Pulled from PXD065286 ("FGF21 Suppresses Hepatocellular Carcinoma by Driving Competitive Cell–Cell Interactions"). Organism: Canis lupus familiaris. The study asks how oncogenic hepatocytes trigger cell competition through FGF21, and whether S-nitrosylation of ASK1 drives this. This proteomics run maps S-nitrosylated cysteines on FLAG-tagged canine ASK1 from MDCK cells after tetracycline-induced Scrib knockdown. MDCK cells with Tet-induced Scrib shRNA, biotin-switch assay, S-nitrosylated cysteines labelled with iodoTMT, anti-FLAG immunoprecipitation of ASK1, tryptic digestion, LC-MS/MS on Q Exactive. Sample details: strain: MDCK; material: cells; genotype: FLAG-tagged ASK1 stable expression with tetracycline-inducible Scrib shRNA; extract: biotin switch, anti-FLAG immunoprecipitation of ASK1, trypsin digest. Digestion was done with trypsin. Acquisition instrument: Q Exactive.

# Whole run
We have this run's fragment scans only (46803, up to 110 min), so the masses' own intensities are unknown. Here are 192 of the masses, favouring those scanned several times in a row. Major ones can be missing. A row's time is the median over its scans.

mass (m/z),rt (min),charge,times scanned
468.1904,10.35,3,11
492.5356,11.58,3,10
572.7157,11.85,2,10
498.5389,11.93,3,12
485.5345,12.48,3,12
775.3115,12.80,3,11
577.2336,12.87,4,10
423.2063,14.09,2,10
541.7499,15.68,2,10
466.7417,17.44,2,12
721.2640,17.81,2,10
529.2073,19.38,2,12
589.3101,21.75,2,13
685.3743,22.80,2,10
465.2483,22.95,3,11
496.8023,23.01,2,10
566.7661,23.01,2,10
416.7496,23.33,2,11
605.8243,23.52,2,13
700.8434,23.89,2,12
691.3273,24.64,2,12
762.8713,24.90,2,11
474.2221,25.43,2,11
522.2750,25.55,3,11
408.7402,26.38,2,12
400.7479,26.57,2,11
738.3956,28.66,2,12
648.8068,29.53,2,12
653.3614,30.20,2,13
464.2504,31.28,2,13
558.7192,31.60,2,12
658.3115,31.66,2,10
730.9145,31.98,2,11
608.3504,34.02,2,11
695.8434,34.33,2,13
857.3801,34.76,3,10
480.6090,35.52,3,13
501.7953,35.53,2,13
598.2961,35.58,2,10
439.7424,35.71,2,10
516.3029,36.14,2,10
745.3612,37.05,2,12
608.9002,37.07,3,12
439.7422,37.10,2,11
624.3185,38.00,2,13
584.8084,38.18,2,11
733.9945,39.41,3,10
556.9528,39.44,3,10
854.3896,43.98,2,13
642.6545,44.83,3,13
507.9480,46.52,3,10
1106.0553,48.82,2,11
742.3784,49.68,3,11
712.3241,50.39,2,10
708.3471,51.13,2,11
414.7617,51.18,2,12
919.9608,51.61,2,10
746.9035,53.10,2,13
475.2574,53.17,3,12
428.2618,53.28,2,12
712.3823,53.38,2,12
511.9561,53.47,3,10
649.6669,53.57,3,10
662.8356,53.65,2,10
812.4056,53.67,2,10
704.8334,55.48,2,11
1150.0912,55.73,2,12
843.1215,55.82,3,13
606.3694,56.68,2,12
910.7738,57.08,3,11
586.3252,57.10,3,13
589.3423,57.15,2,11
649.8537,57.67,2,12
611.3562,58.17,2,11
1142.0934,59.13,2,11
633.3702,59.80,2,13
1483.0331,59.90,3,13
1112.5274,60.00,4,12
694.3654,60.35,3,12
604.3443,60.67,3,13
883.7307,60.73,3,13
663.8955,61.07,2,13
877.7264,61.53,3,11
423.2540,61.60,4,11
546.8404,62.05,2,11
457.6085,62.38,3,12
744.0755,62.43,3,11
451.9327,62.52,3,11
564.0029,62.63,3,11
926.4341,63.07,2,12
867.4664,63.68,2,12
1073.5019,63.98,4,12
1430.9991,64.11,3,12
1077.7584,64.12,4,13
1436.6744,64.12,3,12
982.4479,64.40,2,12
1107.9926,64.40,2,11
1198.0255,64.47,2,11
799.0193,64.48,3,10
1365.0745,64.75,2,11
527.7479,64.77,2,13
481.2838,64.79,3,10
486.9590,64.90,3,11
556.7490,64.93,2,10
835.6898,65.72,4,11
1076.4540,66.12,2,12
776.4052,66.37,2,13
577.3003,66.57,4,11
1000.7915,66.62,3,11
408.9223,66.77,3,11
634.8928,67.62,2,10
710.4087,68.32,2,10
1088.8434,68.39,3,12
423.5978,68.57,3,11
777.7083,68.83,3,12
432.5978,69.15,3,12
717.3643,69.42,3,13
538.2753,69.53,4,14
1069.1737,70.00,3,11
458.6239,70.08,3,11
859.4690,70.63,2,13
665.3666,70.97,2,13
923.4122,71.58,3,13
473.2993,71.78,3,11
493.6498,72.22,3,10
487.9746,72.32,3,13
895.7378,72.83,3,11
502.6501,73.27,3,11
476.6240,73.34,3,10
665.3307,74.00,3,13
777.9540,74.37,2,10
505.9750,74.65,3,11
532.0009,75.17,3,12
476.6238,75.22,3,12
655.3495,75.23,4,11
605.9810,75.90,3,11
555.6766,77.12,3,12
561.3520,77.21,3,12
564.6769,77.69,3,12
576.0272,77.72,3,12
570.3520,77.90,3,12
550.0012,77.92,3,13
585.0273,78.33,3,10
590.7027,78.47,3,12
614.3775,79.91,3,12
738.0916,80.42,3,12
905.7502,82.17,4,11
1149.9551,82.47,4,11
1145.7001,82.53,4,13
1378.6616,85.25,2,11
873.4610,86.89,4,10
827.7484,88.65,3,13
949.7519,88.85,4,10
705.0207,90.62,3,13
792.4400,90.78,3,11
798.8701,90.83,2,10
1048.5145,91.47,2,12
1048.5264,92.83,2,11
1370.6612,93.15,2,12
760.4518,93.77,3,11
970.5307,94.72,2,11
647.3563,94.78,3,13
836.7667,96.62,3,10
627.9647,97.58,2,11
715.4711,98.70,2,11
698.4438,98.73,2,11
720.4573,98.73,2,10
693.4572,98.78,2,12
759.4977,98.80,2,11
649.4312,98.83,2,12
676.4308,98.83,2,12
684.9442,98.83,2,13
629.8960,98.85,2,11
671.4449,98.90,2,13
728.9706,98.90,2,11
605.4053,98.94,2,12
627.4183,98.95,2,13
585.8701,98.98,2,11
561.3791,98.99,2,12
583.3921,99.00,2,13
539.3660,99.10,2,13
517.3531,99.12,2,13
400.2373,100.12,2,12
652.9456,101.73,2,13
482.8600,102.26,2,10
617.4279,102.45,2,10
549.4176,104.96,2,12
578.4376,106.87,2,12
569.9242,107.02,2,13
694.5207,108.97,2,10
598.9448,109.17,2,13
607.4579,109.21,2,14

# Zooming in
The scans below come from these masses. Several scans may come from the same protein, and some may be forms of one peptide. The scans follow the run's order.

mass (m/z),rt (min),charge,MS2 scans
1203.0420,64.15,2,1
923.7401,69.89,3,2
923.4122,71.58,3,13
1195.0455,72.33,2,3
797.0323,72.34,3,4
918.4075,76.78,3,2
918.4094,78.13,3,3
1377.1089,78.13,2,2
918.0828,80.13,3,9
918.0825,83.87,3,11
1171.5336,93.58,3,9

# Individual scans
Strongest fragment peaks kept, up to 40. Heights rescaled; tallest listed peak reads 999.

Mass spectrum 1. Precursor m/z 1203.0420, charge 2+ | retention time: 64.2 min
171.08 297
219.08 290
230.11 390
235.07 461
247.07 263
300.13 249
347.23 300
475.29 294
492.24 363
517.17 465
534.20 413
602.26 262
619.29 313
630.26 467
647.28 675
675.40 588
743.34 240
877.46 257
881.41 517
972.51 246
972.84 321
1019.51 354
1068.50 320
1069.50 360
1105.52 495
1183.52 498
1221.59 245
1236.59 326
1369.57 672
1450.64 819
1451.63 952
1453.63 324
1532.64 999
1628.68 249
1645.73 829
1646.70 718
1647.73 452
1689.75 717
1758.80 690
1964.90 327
Explained peaks:
  1532.64 y13
  1645.73 y14
  1758.80 y15
  647.28 b6
  1369.57 y12
  675.40 y6
  630.26 b6-NH3
  517.17 b5-NH3
  235.07 b2
  534.20 b5
  619.29 a6
  347.23 y3
  171.08 b2-CH4SO
  475.29 y4
  219.08 int(M[+15.9949]A)
  877.46 y8
  1628.68 y14-NH3
  300.13 int(ANN)
  972.51 b9-CH4SO
  743.34 b7-NH3
Candidates, best first:
- SM[+15.9949]ANNIILYC[+45.9877]DNNSDSLQSLK, probability 90%

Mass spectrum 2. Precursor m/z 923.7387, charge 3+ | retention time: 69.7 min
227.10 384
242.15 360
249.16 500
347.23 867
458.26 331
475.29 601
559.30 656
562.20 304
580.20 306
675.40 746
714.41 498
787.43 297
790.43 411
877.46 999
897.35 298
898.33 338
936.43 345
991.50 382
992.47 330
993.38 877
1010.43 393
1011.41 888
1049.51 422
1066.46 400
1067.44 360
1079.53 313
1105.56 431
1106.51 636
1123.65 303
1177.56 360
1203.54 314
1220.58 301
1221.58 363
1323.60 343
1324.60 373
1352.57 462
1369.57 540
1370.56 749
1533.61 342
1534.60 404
Explained peaks:
  877.46 y8
  1011.41 b9
  993.38 b9-H2O
  347.23 y3
  675.40 y6
  475.29 y4
  1369.57 y12
  1352.57 y12-NH3
  1105.56 y10
  790.43 y7
  991.50 y9
  1221.58 y11+i
  242.15 int(LQ)
  936.43 y16^2
  898.33 b8
  458.26 y4-NH3
  1203.54 y21^2
  580.20 b5-H2O
  1220.58 y11
Candidates, best first:
- ESFSM[+15.9949]AN[+0.9840]NIILYC[+45.9877]DNNSDSLQSLK, probability 45%
- ESFSM[+15.9949]ANN[+0.9840]IILYC[+45.9877]DNNSDSLQSLK, probability 40%
The site of the modification is ambiguous.

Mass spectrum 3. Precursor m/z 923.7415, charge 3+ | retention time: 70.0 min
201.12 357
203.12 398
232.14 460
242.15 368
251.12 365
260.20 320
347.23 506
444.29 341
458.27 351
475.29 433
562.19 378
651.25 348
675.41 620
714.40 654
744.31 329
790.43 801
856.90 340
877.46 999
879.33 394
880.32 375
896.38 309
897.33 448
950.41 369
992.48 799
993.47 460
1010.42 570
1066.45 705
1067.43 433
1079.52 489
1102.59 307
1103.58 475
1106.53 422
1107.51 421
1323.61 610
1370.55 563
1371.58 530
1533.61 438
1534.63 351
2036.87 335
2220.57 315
Against scan 1, this peptide measures about 364.13 Da heavier. Shared peaks include that scan's y3, y4, y6 and y8.
Explained peaks:
  877.46 y8
  790.43 y7
  992.48 y9
  675.41 y6
  1010.42 b9
  1370.55 y12
  347.23 y3
  897.33 b8
  1533.61 y13
  475.29 y4
  1106.53 y10
  879.33 b8-H2O
  880.32 b8-NH3
  242.15 int(LQ)
  201.12 int(SL)
  458.27 y4-NH3
  651.25 b6-H2O
  260.20 y2
Candidates, best first:
- ESFSM[+15.9949]ANNIILYC[+45.9877]DNN[+0.9840]SDSLQSLK, probability 85%

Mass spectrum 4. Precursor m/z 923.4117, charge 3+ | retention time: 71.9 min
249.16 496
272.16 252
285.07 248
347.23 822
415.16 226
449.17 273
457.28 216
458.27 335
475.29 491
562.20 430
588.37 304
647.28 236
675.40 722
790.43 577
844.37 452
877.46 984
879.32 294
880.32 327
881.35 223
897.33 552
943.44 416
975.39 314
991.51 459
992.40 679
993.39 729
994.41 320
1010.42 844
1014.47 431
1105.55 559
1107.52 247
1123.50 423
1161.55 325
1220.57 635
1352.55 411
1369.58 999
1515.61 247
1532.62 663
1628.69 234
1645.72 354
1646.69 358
Relative to scan 3, the neutral mass is about 0.99 Da lighter. Recurring here: that scan's b8, b9, y3, y4, y6, y7 and y8. Moved by the same mass: that scan's y9 to 991.51, y10 to 1105.55, y12 to 1369.58, y13 to 1532.62.
Explained peaks:
  1369.58 y12
  877.46 y8
  1010.42 b9
  347.23 y3
  993.39 b9-NH3
  675.40 y6
  992.40 b9-H2O
  1532.62 y13
  1220.57 y11
  790.43 y7
  1105.55 y10
  897.33 b8
  475.29 y4
  991.51 y9
  1123.50 b10
  1352.55 y12-NH3
  1645.72 y14
  458.27 y4-NH3
  880.32 b8-H2O+i
  588.37 y5
  879.32 b8-H2O
  1515.61 y13-NH3
  1628.69 y14-NH3
  457.28 y4-H2O
Candidates, best first:
- ESFSM[+15.9949]ANNIILYC[+45.9877]DNNSDSLQSLK, probability 90%

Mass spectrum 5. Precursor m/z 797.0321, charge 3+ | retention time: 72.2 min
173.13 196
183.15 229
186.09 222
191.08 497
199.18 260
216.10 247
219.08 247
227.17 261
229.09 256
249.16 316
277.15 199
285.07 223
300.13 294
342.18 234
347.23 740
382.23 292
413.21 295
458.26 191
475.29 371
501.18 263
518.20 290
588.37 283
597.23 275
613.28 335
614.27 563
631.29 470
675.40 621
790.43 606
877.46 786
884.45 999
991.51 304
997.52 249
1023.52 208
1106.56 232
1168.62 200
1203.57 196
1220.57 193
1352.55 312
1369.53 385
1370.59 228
Against scan 1, the neutral mass is about 15.99 Da lighter. Shared peaks include scan 1's y3, y4, y6 and y8. Moved by the same mass: scan 1's b2 to 219.08, b5 to 518.20, b6 to 631.29.
Explained peaks:
  877.46 y8
  347.23 y3
  675.40 y6
  790.43 y7
  614.27 b6-NH3
  191.08 a2
  631.29 b6
  475.29 y4
  613.28 b6-H2O
  249.16 int(LY-CO)
  1352.55 y12-NH3
  991.51 y9
  413.21 int(ANNI)
  300.13 int(ANN)
  518.20 b5
  588.37 y5
  501.18 b5-NH3
  227.17 int(II)
  199.18 int(II-CO)
  229.09 int(NN)
  216.10 int(QS)
  219.08 b2
  342.18 int(NNI)
  186.09 int(AN)
  277.15 int(LY)
  1220.57 y11
  458.26 y4-NH3
Candidates, best first:
- SMANNIILYC[+45.9877]DNNSDSLQSLK, probability 90%

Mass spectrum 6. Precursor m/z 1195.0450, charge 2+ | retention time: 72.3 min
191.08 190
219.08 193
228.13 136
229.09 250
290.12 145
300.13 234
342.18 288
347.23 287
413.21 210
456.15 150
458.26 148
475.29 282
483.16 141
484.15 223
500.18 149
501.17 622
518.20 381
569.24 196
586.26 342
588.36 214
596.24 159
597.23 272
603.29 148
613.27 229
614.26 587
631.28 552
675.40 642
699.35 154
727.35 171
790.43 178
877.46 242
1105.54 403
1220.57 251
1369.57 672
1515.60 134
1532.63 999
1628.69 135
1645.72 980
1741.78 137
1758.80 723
The same neutral mass as scan 5, at another charge and at about the same time. Recurring here: scan 5's b5, b6, y3, y4, y6, y7, y8 and y11.
Explained peaks:
  1532.63 y13
  1645.72 y14
  1758.80 y15
  1369.57 y12
  675.40 y6
  501.17 b5-NH3
  614.26 b6-NH3
  631.28 b6
  1105.54 y10
  518.20 b5
  342.18 int(NNI)
  347.23 y3
  475.29 y4
  1220.57 y11
  229.09 int(NN)
  877.46 y8
  300.13 int(ANN)
  613.27 b6-H2O
  413.21 int(ANNI)
  219.08 b2
  191.08 a2
  790.43 y7
  727.35 b7-NH3
  458.26 y4-NH3
  603.29 a6
  290.12 b3
  1741.78 y15-NH3
  228.13 int(NI)
  1628.69 y14-NH3
  1515.60 y13-NH3
Candidates, best first:
- SMANNIILYC[+45.9877]DNNSDSLQSLK, probability 90%

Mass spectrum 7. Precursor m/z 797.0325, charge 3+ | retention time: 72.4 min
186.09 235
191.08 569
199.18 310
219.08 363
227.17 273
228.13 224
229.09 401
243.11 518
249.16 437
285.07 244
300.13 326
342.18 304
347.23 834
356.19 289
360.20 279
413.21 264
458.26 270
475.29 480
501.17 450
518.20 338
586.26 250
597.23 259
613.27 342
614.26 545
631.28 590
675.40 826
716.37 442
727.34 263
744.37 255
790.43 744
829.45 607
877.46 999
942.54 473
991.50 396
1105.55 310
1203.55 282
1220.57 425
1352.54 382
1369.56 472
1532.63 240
The same neutral mass as scan 6, at another charge and at about the same time. The peaks in common include scan 6's y4, y6, y7, y8, y10, y11, y12 and y13.
Explained peaks:
  877.46 y8
  347.23 y3
  675.40 y6
  790.43 y7
  631.28 b6
  191.08 a2
  614.26 b6-NH3
  475.29 y4
  1369.56 y12
  501.17 b5-NH3
  1220.57 y11
  229.09 int(NN)
  991.50 y9
  1352.54 y12-NH3
  219.08 b2
  613.27 b6-H2O
  518.20 b5
  300.13 int(ANN)
  199.18 int(II-CO)
  1105.55 y10
  342.18 int(NNI)
  1203.55 y11-NH3
  227.17 int(II)
  458.26 y4-NH3
  413.21 int(ANNI)
  727.34 b7-NH3
  744.37 b7
  1532.63 y13
  186.09 int(AN)
  228.13 int(NI)
Candidates, best first:
- SMANNIILYC[+45.9877]DNNSDSLQSLK, probability 90%

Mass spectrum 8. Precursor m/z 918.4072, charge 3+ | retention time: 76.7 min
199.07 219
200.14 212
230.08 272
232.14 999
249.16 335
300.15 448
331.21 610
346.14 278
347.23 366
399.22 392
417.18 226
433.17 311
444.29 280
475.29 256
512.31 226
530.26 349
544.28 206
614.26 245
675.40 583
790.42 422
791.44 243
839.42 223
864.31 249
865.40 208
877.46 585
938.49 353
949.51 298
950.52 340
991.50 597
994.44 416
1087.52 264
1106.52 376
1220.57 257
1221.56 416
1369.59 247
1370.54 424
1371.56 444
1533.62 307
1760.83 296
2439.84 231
Compared with scan 3, the neutral mass is about 16.00 Da lighter. The peaks in common include scan 3's y3, y4, y6, y7, y8, y10, y12 and y13. Shifted by that mass: scan 3's b9 to 994.44.
Explained peaks:
  991.50 y9
  877.46 y8
  675.40 y6
  1370.54 y12
  790.42 y7
  994.44 b9
  1221.56 y11
  1106.52 y10
  347.23 y3
  433.17 b4-H2O
  1533.62 y13
  346.14 b3-H2O
  230.08 int(N[+0.9840]N)
  475.29 y4
  864.31 b8-NH3
  199.07 b2-H2O
Candidates, best first:
- ESFSMANNIILYC[+45.9877]DN[+0.9840]NSDSLQSLK, probability 85%

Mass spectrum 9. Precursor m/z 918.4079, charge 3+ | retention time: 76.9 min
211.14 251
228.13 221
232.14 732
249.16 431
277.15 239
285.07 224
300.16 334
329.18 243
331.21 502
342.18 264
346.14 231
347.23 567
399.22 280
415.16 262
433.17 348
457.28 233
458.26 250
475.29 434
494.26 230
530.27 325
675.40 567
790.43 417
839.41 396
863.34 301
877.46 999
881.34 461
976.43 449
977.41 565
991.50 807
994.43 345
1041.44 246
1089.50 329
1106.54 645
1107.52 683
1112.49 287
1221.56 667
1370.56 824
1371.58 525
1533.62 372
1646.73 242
The same precursor as scan 8 and at about the same time. Shared peaks include scan 8's y6, y7, y8, y9, y10, y11, y12 and y13.
Explained peaks:
  877.46 y8
  1370.56 y12
  991.50 y9
  1107.52 b10
  1221.56 y11
  1106.54 y10
  347.23 y3
  675.40 y6
  977.41 b9-NH3
  881.34 b8
  976.43 b9-H2O
  475.29 y4
  249.16 int(LY-CO)
  790.43 y7
  1533.62 y13
  433.17 b4-H2O
  994.43 b9
  1089.50 b10-H2O
  863.34 b8-H2O
  342.18 int(NNI)
  458.26 y4-NH3
  329.18 int(SLQ)
  1646.73 y14
  277.15 int(LY)
  457.28 y4-H2O
  346.14 b3-H2O
  228.13 int(NI)
Candidates, best first:
- ESFSMANNIILYC[+45.9877]DN[+0.9840]NSDSLQSLK, probability 85%
- ESFSMANNIILYC[+45.9877]DNN[+0.9840]SDSLQSLK, probability 5%
The site of the modification is ambiguous.

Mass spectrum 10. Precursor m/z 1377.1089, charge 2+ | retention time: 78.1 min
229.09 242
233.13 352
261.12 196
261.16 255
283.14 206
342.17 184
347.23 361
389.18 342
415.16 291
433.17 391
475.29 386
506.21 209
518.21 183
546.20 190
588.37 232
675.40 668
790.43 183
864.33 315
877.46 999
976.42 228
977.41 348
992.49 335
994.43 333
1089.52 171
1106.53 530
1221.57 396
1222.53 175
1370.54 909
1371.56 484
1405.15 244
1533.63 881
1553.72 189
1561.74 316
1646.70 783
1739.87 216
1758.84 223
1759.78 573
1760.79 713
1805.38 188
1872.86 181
Same neutral mass as scan 9, in a different charge state. A modification may sit on another residue here, which would move the fragments between the two sites. The peaks in common include scan 9's y6, y7, y8, y10, y11, y12, y13 and y14.
Explained peaks:
  877.46 y8
  1370.54 y12
  1533.63 y13
  1646.70 y14
  1760.79 y15+i
  675.40 y6
  1759.78 y15
  1106.53 y10
  1221.57 y11
  433.17 b4-H2O
  475.29 y4
  347.23 y3
  977.41 b9-NH3
  992.49 y9
  994.43 b9
  864.33 b8-NH3
  229.09 int(NN)
  588.37 y5
  976.42 b9-H2O
  342.17 int(NNI)
  790.43 y7
  1872.86 y16
  1089.52 b10-H2O
Candidates, best first:
- ESFSMANNIILYC[+45.9877]DNN[+0.9840]SDSLQSLK, probability 85%

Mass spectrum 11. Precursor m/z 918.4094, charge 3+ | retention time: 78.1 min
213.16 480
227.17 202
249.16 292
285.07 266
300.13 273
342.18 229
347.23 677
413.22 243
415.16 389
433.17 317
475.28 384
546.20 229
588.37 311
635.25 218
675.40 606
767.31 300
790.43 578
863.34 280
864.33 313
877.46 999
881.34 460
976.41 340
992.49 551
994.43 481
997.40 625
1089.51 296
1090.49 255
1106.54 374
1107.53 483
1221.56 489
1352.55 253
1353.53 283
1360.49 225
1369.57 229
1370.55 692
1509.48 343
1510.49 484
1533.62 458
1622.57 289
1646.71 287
The same neutral mass as scan 10, in a different charge state and at about the same time. Recurring here: scan 10's y7, y8, y9, y10, y11, y12, y13 and y14.
Explained peaks:
  877.46 y8
  1370.55 y12
  347.23 y3
  675.40 y6
  790.43 y7
  992.49 y9
  1221.56 y11
  1107.53 b10
  994.43 b9
  881.34 b8
  1533.62 y13
  475.28 y4
  1106.54 y10
  976.41 b9-H2O
  433.17 b4-H2O
  864.33 b8-NH3
  588.37 y5
  767.31 b7
  1089.51 b10-H2O
  1646.71 y14
  1353.53 y12-NH3
  863.34 b8-H2O
  300.13 int(ANN)
  1090.49 b10-NH3
  1352.55 y12-H2O
  413.22 int(ANNI)
  342.18 int(NNI)
  635.25 b6-H2O
  227.17 int(II)
Candidates, best first:
- ESFSMANNIILYC[+45.9877]DNN[+0.9840]SDSLQSLK, probability 85%

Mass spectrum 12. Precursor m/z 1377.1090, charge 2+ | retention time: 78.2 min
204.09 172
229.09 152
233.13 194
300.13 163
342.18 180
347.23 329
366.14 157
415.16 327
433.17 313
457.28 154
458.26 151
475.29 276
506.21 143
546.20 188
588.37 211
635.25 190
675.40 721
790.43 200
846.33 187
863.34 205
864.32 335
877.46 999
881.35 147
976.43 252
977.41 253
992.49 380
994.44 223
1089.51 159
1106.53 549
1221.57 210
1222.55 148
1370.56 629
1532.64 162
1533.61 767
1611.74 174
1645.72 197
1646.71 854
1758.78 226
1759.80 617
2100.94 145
Same precursor as scan 10 and at about the same time. The peaks in common include scan 10's y8, y9, y10, y11, y12, y13, y14 and y15.
Explained peaks:
  877.46 y8
  1646.71 y14
  1533.61 y13
  675.40 y6
  1370.56 y12
  1759.80 y15
  1106.53 y10
  992.49 y9
  864.32 b8-NH3
  347.23 y3
  433.17 b4-H2O
  475.29 y4
  977.41 b9-NH3
  976.43 b9-H2O
  994.44 b9
  588.37 y5
  1221.57 y11
  863.34 b8-H2O
  790.43 y7
  635.25 b6-H2O
  342.18 int(NNI)
  300.13 int(ANN)
  1532.64 b13
  1089.51 b10-H2O
  457.28 y4-H2O
  229.09 int(NN)
  458.26 y4-NH3
  881.35 b8
  2100.94 y18
Candidates, best first:
- ESFSMANNIILYC[+45.9877]DNN[+0.9840]SDSLQSLK, probability 85%

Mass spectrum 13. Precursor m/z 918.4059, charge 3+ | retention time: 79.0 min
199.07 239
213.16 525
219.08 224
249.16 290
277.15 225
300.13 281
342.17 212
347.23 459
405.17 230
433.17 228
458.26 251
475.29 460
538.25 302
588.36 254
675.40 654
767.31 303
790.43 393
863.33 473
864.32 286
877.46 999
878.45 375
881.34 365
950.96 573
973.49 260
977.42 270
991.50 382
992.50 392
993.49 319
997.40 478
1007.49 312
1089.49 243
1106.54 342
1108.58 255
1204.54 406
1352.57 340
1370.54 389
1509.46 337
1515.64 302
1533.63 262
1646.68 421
The same precursor as scan 8, but 2 min later. Recurring here: scan 8's y4, y6, y7, y8, y9, y10, y12 and y13.
Explained peaks:
  877.46 y8
  675.40 y6
  863.33 b8-H2O
  475.29 y4
  347.23 y3
  1646.68 y14
  1204.54 y11-NH3
  790.43 y7
  992.50 y9+i
  1370.54 y12
  991.50 y9
  881.34 b8
  1106.54 y10
  1352.57 y12-H2O
  767.31 b7
  1515.64 b13-NH3
  249.16 int(LY-CO)
  864.32 b8-NH3
  300.13 int(ANN)
  977.42 b9-NH3
  1533.63 y13
  973.49 y9-H2O
  588.36 y5
  458.26 y4-NH3
  1089.49 b10-H2O
  199.07 b2-H2O
  433.17 b4-H2O
  277.15 int(LY)
  219.08 int(SM)
  342.17 int(NNI)
Candidates, best first:
- ESFSMANNIILYC[+45.9877]DN[+0.9840]NSDSLQSLK, probability 85%

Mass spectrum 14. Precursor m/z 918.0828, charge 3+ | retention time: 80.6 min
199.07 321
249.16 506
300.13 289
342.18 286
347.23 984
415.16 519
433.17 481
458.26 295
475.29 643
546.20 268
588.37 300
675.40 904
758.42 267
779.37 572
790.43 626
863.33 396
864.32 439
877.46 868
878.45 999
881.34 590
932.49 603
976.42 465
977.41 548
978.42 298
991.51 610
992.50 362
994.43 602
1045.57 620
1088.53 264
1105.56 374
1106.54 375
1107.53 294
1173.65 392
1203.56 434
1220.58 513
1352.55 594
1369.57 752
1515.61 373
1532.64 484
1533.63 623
Relative to scan 13, this peptide measures about 0.97 Da lighter. The peaks in common include scan 13's b8, y3, y4, y5, y6, y7, y8 and y9. Shifted by that mass: scan 13's y12 to 1369.57.
Explained peaks:
  347.23 y3
  675.40 y6
  877.46 y8
  1369.57 y12
  475.29 y4
  790.43 y7
  1533.63 b13+i
  991.51 y9
  994.43 b9
  1352.55 y12-NH3
  881.34 b8
  977.41 b9-NH3
  1532.64 b13
  433.17 b4-H2O
  976.42 b9-H2O
  864.32 b8-NH3
  1203.56 b11-NH3
  863.33 b8-H2O
  199.07 b2-H2O
  588.37 y5
  458.26 y4-NH3
  342.18 int(NNI)
  1088.53 y10-NH3
Candidates, best first:
- ESFSMANNIILYC[+45.9877]DNNSDSLQSLK, probability 90%

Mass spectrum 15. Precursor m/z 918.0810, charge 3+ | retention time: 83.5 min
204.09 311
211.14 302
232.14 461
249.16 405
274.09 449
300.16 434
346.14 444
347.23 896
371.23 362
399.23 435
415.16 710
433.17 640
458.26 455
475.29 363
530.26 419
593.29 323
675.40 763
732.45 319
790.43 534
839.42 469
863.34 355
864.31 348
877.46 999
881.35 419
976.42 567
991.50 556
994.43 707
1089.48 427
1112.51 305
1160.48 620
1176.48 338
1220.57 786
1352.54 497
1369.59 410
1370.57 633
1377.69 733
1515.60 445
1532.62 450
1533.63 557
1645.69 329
The same precursor as scan 14, but 3 min later. Shared peaks include that scan's b9, y3, y4, y6, y7, y8, y9 and y12.
Explained peaks:
  877.46 y8
  347.23 y3
  1220.57 y11
  675.40 y6
  994.43 b9
  433.17 b4-H2O
  976.42 b9-H2O
  1533.63 y13+i
  991.50 y9
  790.43 y7
  1352.54 y12-NH3
  458.26 y4-NH3
  1532.62 y13
  1515.60 y13-NH3
  346.14 b3-H2O
  881.35 b8
  1369.59 y12
  475.29 y4
  863.34 b8-H2O
  864.31 b8-NH3
  1645.69 y14
Candidates, best first:
- ESFSMANNIILYC[+45.9877]DNNSDSLQSLK, probability 90%

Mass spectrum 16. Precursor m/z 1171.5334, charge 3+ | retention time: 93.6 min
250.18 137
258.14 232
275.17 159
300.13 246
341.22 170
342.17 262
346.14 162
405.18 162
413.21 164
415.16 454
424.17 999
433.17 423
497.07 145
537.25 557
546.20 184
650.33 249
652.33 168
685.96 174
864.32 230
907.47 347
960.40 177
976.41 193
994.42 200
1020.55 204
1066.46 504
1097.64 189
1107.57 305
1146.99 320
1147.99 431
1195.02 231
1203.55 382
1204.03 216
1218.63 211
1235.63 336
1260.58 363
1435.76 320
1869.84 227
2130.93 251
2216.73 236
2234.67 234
Relative to scan 14, this peptide measures about 760.35 Da heavier. Recurring here: scan 14's b9. Moved by the same mass: scan 14's y3 to 1107.57 (y9 here), y4 to 1235.63 (y10 here), y6 to 1435.76 (y12 here).
Explained peaks:
  424.17 y3
  537.25 y4
  433.17 b4-H2O
  1203.55 y20^2
  907.47 y7
  1235.63 y10
  1146.99 y19^2
  1435.76 y12
  1107.57 y9
  342.17 int(NNI)
  650.33 y5
  300.13 int(ANN)
  258.14 y2-NH3
  1195.02 y20-NH3^2
  864.32 b8-NH3
  1218.63 y10-NH3
  1020.55 y8
  994.42 b9
  976.41 b9-H2O
  341.22 int(NII)
  413.21 int(ANNI)
  346.14 b3-H2O
  275.17 y2
Candidates, best first:
- ESFSMANNIILYC[+45.9877]DNNSDSLQSLKEIIC[+45.9877]QK, probability 90%

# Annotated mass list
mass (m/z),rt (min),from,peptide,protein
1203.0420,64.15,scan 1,SM[+15.9949]ANNIILYC[+45.9877]DNNSDSLQSLK,MAP3K5
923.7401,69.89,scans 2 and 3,ESFSM[+15.9949]ANNIILYC[+45.9877]DNN[+0.9840]SDSLQSLK,MAP3K5
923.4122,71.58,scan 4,ESFSM[+15.9949]ANNIILYC[+45.9877]DNNSDSLQSLK,MAP3K5
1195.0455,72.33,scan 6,SMANNIILYC[+45.9877]DNNSDSLQSLK,MAP3K5
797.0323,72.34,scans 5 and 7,SMANNIILYC[+45.9877]DNNSDSLQSLK,MAP3K5
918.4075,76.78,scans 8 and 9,ESFSMANNIILYC[+45.9877]DN[+0.9840]NSDSLQSLK,MAP3K5
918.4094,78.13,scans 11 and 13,ESFSMANNIILYC[+45.9877]DNN[+0.9840]SDSLQSLK,MAP3K5
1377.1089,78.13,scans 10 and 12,ESFSMANNIILYC[+45.9877]DNN[+0.9840]SDSLQSLK,MAP3K5
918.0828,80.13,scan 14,ESFSMANNIILYC[+45.9877]DNNSDSLQSLK,MAP3K5
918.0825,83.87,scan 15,ESFSMANNIILYC[+45.9877]DNNSDSLQSLK,MAP3K5
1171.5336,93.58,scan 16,ESFSMANNIILYC[+45.9877]DNNSDSLQSLKEIIC[+45.9877]QK,MAP3K5

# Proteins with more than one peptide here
- Scans 1, 2, 3, 4, 5, 6, 7, 8, 9, 10, 11, 12, 13, 14, 15 and 16: 3 peptides of mitogen-activated protein kinase kinase kinase (MAP3K5, A0A8C0RVK6). These scans cover residues 165-194 of its 1366 residues.